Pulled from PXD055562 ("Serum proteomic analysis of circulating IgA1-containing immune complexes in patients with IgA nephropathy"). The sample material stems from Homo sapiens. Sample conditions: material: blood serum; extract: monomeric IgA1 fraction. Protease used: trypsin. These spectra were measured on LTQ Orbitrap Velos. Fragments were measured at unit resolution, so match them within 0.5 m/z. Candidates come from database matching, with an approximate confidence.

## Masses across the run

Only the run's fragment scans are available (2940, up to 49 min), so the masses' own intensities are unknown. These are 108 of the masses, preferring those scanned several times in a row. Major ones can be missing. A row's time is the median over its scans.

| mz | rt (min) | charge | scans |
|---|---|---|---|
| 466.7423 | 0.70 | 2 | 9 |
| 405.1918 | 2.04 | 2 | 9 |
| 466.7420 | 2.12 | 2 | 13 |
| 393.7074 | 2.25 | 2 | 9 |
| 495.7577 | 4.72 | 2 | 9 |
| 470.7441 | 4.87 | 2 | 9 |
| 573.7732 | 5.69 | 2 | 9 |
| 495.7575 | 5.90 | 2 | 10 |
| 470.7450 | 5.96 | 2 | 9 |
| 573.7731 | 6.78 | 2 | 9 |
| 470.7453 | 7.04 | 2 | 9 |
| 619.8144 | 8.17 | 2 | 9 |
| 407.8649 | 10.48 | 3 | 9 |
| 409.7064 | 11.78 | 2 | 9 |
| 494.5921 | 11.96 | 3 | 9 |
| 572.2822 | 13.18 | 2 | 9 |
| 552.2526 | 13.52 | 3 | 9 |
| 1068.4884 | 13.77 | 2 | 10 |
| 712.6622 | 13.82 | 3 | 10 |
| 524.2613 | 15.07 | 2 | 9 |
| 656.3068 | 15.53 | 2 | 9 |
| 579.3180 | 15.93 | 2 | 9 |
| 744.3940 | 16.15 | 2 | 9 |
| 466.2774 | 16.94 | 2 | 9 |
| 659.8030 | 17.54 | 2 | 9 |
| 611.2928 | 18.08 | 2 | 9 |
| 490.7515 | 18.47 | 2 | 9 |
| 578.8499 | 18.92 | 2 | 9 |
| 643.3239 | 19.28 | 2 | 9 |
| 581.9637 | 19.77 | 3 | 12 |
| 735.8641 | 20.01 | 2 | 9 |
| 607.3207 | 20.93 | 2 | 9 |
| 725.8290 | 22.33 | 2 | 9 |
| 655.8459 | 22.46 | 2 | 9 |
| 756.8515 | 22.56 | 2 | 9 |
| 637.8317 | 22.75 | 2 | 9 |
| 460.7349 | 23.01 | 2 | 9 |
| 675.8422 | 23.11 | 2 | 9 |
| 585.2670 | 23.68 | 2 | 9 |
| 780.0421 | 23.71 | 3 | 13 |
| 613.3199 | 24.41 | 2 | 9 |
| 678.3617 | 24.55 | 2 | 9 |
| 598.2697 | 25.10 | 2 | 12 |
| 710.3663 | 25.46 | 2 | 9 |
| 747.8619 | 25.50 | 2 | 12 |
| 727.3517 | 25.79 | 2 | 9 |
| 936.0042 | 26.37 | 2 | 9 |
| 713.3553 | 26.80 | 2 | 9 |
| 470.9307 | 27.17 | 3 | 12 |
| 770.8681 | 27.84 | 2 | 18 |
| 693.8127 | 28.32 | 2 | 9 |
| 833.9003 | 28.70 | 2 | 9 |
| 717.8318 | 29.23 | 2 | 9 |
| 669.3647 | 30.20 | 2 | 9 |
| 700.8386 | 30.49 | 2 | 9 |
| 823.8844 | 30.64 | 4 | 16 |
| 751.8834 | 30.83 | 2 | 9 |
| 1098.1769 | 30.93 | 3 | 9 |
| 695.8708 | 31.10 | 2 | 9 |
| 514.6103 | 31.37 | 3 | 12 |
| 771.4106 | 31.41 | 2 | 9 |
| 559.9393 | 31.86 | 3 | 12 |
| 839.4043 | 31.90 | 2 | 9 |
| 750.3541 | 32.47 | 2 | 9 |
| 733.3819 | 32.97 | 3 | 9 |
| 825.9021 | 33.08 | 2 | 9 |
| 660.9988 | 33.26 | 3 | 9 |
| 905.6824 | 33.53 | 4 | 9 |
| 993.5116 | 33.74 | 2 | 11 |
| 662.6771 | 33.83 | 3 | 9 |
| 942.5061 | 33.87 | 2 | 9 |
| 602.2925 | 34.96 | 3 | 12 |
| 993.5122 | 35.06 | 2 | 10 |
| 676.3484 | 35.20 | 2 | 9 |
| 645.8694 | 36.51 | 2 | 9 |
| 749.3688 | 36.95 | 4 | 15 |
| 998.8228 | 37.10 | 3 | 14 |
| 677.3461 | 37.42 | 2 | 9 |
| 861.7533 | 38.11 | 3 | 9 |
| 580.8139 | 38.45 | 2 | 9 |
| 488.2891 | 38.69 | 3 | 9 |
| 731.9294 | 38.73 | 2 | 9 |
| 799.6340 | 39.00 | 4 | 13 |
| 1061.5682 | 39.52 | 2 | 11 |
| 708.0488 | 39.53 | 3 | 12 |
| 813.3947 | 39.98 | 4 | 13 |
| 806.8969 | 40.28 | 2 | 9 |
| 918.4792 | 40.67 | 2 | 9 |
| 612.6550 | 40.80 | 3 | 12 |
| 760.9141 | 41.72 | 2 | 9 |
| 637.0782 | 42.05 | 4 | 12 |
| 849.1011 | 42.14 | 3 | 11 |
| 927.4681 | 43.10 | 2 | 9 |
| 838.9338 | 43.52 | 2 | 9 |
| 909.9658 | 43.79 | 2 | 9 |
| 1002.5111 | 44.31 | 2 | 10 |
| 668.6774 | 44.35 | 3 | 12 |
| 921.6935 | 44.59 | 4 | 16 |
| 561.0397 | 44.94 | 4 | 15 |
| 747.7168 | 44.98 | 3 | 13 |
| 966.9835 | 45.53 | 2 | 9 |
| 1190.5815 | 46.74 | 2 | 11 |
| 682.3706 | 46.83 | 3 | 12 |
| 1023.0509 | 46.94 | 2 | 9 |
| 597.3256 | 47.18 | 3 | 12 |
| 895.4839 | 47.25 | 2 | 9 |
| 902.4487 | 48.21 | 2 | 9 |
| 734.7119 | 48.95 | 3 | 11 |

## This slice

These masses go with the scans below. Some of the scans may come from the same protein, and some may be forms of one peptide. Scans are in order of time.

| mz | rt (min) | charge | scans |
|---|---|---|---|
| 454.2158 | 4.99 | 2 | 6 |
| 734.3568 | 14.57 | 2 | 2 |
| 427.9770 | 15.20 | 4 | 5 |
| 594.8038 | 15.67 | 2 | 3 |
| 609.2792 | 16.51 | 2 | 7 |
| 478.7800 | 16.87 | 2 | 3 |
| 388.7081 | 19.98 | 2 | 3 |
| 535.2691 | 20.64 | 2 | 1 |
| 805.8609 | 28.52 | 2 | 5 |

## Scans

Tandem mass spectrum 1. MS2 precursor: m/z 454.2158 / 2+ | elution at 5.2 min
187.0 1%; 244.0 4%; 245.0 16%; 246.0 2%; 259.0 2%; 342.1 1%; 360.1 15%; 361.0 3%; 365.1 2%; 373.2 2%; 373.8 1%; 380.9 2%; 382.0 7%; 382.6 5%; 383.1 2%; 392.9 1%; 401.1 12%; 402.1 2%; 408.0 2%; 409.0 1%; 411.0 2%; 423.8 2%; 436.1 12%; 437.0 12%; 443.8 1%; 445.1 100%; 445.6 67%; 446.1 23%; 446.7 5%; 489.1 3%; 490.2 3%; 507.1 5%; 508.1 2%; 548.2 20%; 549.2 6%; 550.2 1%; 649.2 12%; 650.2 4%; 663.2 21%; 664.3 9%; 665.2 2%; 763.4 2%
Shortlist:
- SGNTFRPE (confidence 99%)
Peak annotations:
245.0,y2
360.1,b4
361.0,b4 isotope
373.2,y6-H2O++
382.0,y6++
401.1,y3
402.1,y3 isotope
445.1,p-H2O++
489.1,b5-H2O
507.1,b5
508.1,b5 isotope
548.2,y4
549.2,y4 isotope
649.2,y5
650.2,y5 isotope
663.2,b6
664.3,b6 isotope

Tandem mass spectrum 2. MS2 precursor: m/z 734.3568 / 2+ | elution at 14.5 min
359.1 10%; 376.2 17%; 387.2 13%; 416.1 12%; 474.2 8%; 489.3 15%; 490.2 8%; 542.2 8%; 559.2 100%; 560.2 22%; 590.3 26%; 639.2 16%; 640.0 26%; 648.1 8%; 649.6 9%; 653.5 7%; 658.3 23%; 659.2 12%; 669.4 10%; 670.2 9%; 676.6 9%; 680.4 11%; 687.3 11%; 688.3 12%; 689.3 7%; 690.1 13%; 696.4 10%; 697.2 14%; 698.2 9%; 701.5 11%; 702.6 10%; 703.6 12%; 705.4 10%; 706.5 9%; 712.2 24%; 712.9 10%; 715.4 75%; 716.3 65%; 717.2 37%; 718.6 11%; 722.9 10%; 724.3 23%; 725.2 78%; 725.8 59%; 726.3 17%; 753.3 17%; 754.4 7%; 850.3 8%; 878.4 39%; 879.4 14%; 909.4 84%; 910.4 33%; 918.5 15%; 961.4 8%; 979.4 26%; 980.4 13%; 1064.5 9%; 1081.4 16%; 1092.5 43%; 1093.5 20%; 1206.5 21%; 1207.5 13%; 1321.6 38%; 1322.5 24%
Shortlist:
- RTEGDGVYTLNDK (confidence 99%)
Peak annotations:
359.1,a3 or y3-NH3
376.2,y3
387.2,b3
416.1,a4
489.3,y4
542.2,b5-NH3
559.2,b5
560.2,b5 isotope
590.3,y5
687.3,a7
715.4,b7
725.2,p-H2O++
753.3,y6
754.4,y6 isotope
850.3,a8
878.4,b8
879.4,b8 isotope
909.4,y8
910.4,y8 isotope
961.4,b9-H2O
979.4,b9
980.4,b9 isotope
1064.5,a10 or y10-NH3
1081.4,y10
1092.5,b10
1093.5,b10 isotope
1206.5,b11
1207.5,b11 isotope
1321.6,b12
1322.5,b12 isotope

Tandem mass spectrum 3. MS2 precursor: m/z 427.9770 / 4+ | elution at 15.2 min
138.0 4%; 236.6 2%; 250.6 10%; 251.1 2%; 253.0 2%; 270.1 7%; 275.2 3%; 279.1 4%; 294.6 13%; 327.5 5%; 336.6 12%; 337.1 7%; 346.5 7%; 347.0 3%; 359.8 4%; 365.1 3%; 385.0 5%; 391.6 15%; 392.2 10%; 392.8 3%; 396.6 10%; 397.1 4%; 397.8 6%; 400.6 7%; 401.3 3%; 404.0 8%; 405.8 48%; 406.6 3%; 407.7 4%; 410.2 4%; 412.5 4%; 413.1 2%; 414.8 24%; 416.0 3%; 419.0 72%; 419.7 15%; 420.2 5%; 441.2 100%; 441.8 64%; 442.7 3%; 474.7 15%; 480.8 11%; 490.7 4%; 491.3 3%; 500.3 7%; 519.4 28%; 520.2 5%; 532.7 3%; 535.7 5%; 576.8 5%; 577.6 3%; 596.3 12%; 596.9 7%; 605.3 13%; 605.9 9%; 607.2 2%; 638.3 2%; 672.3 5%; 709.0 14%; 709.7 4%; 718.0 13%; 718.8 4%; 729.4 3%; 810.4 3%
Shortlist:
- LRTEGDGVYTLNDKK (confidence 99%)
Peak annotations:
250.6,b4++
270.1,b2
275.2,y2
294.6,y7+++
336.6,b6++
404.0,y11+++
405.8,b8-H2O++
414.8,b8++
441.2,y7++
480.8,y13+++
500.3,b4
519.4,y9++
576.8,y10++
605.3,y11++
672.3,b6
709.0,b13-H2O++
718.0,b13++
729.4,b7

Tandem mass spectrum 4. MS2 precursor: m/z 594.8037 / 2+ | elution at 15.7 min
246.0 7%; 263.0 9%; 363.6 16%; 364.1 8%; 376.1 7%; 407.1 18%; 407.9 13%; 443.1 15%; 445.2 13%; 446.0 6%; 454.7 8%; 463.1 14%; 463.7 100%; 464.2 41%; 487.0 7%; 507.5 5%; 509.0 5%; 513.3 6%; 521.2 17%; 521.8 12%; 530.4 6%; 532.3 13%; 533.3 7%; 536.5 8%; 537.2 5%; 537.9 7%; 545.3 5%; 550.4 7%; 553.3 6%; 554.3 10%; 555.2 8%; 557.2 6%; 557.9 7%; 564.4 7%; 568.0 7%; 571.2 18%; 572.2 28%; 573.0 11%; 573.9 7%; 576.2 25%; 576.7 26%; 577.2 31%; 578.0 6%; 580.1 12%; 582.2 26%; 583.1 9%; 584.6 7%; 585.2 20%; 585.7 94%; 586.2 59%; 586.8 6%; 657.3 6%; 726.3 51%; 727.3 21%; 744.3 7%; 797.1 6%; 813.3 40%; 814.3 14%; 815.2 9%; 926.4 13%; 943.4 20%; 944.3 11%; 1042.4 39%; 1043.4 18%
Shortlist:
- MIMSNTHKAR (confidence 90%)
- MMISNTHKAR (confidence 5%)
The peaks leave doubt about the order of one residue pair.
Peak annotations, taking the likeliest candidate:
246.0,y2
363.6,y6++
376.1,b3
407.1,y7++
445.2,b4-H2O
463.1,b4
577.2,b5
578.0,b5 isotope
585.7,p-H2O++
726.3,y6
727.3,y6 isotope
813.3,y7
814.3,y7 isotope
926.4,b8-NH3 or y8-H2O
943.4,b8

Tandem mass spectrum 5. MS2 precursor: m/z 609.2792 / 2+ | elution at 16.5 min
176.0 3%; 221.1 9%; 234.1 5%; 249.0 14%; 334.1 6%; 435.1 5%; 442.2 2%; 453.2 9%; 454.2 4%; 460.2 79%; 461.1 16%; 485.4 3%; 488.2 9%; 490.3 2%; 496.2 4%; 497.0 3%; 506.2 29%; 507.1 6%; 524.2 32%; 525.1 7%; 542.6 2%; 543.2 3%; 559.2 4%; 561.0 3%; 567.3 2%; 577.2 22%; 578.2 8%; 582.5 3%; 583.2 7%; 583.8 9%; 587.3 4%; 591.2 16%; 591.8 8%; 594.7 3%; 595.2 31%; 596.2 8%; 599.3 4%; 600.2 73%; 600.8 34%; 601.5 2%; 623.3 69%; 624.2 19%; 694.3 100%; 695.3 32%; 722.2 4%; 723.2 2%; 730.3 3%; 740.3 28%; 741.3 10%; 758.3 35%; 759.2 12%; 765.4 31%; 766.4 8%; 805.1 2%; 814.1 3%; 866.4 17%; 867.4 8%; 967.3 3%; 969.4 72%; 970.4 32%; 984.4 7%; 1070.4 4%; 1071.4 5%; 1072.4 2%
Shortlist:
- FTCTAAYPESK (confidence 99%)
Peak annotations:
221.1,a2
234.1,y2
249.0,b2
334.1,b3-H2O
435.1,b4-H2O
442.2,y4-H2O
453.2,b4
460.2,y4
461.1,y4 isotope
496.2,a5
506.2,b5-H2O
507.1,b5-H2O isotope
524.2,b5
525.1,b5 isotope
567.3,a6
577.2,b6-H2O
578.2,b6-H2O isotope
595.2,b6
596.2,b6 isotope
600.2,p-H2O++
623.3,y5
624.2,y5 isotope
694.3,y6
695.3,y6 isotope
730.3,a7
740.3,b7-H2O
741.3,b7-H2O isotope
758.3,b7
759.2,b7 isotope
765.4,y7
766.4,y7 isotope
866.4,y8
867.4,y8 isotope
969.4,y9
970.4,y9 isotope
984.4,b9
1070.4,y10
1071.4,b10
1072.4,b10 isotope

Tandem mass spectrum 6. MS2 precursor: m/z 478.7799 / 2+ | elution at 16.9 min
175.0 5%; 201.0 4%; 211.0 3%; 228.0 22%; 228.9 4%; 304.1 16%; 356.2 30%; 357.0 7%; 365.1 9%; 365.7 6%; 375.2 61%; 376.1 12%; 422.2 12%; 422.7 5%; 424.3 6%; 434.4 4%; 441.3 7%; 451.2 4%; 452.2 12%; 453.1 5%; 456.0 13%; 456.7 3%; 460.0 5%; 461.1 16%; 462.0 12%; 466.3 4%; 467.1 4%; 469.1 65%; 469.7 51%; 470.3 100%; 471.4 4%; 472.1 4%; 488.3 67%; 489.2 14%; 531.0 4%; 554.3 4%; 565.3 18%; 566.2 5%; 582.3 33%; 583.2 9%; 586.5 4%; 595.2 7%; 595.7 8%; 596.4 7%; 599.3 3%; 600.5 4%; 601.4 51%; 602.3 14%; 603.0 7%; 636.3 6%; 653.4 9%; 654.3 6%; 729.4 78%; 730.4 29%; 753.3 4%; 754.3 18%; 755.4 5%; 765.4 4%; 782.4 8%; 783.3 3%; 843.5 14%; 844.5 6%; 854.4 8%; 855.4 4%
Shortlist:
- INQLLAER (confidence 99%)
Peak annotations:
175.0,y1
211.0,b2-NH3
228.0,b2
304.1,y2
356.2,b3
357.0,b3 isotope
365.1,y6++
375.2,y3
376.1,y3 isotope
422.2,y7++
441.3,a4
451.2,b4-H2O
452.2,b4-NH3
469.7,p-H2O++
488.3,y4
489.2,y4 isotope
554.3,a5
565.3,b5-NH3
566.2,b5-NH3 isotope
582.3,b5
583.2,b5 isotope
601.4,y5
602.3,y5 isotope
636.3,b6-NH3
653.4,b6
729.4,y6
730.4,y6 isotope
765.4,b7-NH3
782.4,b7
783.3,b7 isotope
843.5,y7
844.5,y7 isotope

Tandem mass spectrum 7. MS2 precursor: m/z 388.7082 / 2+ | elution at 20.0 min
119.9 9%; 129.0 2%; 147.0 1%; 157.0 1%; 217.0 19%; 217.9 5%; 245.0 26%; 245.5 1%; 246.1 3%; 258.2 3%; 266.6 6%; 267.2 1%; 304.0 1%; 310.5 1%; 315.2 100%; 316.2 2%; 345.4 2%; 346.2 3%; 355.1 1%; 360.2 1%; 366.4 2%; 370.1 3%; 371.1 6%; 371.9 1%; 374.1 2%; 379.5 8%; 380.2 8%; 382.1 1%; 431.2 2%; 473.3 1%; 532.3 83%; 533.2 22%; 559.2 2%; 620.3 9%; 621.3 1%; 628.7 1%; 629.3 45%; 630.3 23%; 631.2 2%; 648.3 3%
Shortlist:
- QSETLAK (confidence 30%)
- SEVSQVK (confidence 25%)
More than one sequence is compatible with the scan.
Peak annotations, taking the likeliest candidate:
217.0,y4++
559.2,b5
648.3,y6

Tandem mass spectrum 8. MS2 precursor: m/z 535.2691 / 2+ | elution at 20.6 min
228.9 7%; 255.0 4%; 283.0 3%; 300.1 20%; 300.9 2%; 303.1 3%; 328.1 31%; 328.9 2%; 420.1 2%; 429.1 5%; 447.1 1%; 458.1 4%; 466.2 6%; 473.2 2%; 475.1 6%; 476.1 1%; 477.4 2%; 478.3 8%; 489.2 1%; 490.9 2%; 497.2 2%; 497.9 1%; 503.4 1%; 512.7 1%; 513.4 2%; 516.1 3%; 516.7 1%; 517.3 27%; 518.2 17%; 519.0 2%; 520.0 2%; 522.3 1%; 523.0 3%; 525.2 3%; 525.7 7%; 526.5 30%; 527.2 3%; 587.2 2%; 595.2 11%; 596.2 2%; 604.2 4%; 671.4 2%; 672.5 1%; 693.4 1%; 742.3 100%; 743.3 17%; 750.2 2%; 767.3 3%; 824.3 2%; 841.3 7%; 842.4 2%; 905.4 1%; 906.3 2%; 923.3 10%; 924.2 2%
Shortlist:
- GGNVFEYGVK (confidence 99%)
Peak annotations:
228.9,b3
300.1,a4
303.1,y3
328.1,b4
458.1,b5-NH3
466.2,y4
475.1,b5
476.1,b5 isotope
478.3,y8++
526.5,p-H2O++
595.2,y5
596.2,y5 isotope
604.2,b6
742.3,y6
743.3,y6 isotope
750.2,b7-NH3
767.3,b7
841.3,y7
842.4,y7 isotope
923.3,b9
924.2,b9 isotope

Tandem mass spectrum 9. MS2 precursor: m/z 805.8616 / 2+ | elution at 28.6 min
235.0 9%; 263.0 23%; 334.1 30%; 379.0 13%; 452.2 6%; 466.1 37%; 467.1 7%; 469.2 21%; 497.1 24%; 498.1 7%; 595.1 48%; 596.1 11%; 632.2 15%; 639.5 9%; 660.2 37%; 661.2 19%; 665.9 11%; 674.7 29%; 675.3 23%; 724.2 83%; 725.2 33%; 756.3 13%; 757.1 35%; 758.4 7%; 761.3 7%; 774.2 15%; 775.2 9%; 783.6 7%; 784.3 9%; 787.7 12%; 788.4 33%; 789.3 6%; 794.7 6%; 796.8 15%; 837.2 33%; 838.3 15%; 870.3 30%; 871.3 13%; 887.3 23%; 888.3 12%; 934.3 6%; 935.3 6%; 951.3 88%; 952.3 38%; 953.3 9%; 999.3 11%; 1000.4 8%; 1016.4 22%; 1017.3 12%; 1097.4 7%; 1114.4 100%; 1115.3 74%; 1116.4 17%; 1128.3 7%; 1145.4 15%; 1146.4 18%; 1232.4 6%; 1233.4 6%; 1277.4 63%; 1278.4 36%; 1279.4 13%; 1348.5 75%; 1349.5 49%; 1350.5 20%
Shortlist:
- VYAYYNLEESCTR (confidence 99%)
Peak annotations:
235.0,a2
263.0,b2
334.1,b3
379.0,y3
466.1,y4
467.1,y4 isotope
469.2,a4
497.1,b4
498.1,b4 isotope
595.1,y5
596.1,y5 isotope
632.2,a5
639.5,y10++
660.2,b5
661.2,b5 isotope
665.9,y11-H2O++
674.7,y11++
724.2,y6
725.2,y6 isotope
756.3,y12++ or b6-H2O
774.2,b6
775.2,b6 isotope
796.8,p-H2O++
837.2,y7
838.3,y7 isotope
870.3,b7-NH3
871.3,b7-NH3 isotope
887.3,b7
888.3,b7 isotope
934.3,y8-NH3
951.3,y8
952.3,y8 isotope
999.3,b8-NH3
1000.4,b8-NH3 isotope
1016.4,b8
1017.3,b8 isotope
1097.4,y9-NH3
1114.4,y9
1115.3,y9 isotope
1128.3,b9-NH3
1145.4,b9
1232.4,b10
1233.4,b10 isotope
1277.4,y10
1278.4,y10 isotope
1348.5,y11
1349.5,y11 isotope

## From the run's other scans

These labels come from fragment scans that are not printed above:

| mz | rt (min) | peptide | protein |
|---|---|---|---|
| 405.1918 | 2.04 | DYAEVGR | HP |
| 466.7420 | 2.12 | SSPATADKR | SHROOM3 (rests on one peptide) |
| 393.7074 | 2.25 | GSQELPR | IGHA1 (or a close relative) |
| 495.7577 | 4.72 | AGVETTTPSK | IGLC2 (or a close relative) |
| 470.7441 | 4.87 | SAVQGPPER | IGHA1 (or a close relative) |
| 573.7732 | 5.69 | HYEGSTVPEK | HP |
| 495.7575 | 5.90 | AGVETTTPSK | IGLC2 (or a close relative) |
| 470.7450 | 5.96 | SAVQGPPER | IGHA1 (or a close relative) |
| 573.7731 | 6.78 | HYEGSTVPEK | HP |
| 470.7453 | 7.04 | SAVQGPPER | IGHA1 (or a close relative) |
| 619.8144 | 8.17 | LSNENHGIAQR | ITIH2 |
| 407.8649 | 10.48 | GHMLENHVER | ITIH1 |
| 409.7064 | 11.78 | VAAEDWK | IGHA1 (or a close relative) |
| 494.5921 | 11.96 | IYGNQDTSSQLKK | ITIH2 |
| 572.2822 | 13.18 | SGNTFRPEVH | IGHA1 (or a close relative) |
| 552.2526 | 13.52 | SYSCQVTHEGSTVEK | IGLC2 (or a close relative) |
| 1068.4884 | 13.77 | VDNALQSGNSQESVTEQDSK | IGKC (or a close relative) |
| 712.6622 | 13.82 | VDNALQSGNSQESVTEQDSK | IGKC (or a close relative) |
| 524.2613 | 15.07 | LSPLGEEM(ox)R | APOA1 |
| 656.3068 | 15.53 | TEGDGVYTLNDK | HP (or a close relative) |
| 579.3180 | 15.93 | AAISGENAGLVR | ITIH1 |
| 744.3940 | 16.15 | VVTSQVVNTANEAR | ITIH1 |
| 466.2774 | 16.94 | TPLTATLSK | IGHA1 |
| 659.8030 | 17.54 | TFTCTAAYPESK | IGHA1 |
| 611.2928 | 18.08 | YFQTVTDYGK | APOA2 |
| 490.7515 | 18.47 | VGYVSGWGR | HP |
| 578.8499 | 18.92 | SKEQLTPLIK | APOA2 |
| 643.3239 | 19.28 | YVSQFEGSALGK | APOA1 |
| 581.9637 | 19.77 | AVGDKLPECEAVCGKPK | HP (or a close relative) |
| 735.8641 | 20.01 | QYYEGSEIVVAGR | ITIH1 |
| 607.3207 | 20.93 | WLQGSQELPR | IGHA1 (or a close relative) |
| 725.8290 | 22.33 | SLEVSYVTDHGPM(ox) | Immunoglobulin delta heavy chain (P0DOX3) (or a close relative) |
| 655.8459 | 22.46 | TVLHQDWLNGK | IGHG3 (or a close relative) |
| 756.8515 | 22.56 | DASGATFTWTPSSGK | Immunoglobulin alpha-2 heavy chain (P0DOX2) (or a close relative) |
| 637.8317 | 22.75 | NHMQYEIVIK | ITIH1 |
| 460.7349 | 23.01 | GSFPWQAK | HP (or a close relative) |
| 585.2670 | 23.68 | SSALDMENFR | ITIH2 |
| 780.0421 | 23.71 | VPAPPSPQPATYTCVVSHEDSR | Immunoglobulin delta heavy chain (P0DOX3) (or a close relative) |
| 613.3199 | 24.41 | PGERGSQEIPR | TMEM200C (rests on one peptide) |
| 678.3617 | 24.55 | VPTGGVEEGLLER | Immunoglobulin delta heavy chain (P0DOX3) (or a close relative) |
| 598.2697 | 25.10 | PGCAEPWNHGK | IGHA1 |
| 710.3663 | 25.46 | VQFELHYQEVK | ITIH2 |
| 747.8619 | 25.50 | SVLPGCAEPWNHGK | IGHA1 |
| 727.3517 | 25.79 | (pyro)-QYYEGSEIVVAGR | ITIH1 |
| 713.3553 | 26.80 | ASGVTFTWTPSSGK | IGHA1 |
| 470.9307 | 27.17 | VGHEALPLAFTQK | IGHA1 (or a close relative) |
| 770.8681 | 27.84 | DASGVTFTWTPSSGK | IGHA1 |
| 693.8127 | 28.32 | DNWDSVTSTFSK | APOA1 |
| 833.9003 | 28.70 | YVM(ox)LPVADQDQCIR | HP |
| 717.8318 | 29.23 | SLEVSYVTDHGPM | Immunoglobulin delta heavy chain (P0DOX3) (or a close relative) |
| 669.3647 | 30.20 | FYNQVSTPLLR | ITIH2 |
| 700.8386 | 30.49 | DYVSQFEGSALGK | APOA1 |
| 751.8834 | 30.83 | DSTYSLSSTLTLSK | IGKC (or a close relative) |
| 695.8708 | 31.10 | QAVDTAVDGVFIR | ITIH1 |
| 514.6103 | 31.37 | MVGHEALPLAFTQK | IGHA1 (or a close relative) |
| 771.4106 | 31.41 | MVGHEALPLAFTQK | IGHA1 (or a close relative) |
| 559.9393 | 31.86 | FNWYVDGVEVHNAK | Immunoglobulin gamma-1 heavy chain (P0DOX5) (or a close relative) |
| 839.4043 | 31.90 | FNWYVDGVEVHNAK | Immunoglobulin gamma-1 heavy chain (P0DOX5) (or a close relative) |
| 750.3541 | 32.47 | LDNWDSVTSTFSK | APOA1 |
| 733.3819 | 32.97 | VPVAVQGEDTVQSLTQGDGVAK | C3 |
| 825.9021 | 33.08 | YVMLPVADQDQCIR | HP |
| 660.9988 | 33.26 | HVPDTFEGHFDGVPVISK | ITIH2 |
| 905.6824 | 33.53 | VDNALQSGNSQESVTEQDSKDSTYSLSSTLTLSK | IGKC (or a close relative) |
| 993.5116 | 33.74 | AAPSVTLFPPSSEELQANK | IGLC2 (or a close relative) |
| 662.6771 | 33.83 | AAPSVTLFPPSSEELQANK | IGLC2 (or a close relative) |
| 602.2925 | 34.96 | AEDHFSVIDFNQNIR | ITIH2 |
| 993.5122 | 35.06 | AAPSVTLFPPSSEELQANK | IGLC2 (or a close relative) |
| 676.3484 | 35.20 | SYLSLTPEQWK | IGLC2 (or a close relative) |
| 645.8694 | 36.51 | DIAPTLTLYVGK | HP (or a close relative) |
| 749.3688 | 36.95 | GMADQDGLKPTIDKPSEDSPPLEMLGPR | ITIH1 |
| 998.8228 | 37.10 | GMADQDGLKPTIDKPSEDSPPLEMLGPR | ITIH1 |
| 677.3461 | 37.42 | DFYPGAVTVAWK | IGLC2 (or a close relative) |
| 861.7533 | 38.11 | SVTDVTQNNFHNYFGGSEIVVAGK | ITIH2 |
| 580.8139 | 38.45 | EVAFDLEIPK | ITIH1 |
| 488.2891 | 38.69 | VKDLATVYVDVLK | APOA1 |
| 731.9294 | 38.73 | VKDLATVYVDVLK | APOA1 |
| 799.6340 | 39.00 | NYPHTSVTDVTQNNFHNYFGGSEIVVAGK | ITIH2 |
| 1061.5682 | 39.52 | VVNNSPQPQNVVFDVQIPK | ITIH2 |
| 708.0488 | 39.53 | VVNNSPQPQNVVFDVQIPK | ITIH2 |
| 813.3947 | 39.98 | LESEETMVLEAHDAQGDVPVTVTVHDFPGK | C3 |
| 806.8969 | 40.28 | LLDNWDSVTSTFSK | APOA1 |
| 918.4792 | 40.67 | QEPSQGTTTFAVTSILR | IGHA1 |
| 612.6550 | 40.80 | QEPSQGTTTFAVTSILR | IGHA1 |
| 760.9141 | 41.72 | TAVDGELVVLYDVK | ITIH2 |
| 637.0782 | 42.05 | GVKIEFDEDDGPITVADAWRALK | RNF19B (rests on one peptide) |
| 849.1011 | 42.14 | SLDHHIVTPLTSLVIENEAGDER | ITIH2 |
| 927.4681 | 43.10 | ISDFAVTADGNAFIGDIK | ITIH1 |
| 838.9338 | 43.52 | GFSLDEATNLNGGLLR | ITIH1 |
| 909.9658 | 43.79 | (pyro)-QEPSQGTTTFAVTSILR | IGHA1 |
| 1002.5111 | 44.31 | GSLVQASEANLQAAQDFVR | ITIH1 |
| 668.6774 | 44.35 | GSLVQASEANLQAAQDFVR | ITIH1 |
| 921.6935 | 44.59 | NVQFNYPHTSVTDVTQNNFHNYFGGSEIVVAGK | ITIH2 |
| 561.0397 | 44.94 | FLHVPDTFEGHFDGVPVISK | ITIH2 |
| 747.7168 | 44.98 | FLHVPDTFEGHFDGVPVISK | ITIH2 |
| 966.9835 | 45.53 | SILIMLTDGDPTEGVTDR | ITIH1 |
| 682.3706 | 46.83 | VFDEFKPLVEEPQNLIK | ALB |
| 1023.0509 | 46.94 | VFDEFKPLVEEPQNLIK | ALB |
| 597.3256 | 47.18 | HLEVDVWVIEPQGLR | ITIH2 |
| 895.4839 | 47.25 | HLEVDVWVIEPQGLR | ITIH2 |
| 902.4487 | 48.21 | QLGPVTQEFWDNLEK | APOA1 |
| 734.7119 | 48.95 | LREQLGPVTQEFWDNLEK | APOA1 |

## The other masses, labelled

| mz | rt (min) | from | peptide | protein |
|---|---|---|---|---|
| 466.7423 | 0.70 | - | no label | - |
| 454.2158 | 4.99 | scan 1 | SGNTFRPE | IGHA1 (or a close relative) |
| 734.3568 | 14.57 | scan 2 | RTEGDGVYTLNDK | HP (or a close relative) |
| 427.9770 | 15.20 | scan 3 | LRTEGDGVYTLNDKK | HP (or a close relative) |
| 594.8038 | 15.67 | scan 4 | MIMSNTHKAR | BTBD16 |
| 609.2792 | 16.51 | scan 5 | FTCTAAYPESK | IGHA1 |
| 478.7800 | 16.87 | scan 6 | INQLLAER | ITIH2 |
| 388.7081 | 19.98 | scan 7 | QSETLAK (only a guess) | BTBD16, if the peptide is right |
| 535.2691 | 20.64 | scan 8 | GGNVFEYGVK | CFH |
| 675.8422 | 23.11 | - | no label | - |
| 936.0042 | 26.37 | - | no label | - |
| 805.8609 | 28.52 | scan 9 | VYAYYNLEESCTR | C3 |
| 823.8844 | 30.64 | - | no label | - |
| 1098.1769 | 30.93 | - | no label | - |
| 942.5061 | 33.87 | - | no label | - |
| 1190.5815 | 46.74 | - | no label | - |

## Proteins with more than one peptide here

- Scans 1 and 5: 2 peptides of Immunoglobulin heavy constant alpha 1 (IGHA1, P01876). These scans cover residues 202-212 and 222-229 of its 398 residues. 1 of the peptides could also come from a close relative.
- Scans 2 and 3: 2 peptides of Haptoglobin (HP, P00738). These scans cover residues 58-72 of its 406 residues. Each could also come from a close relative.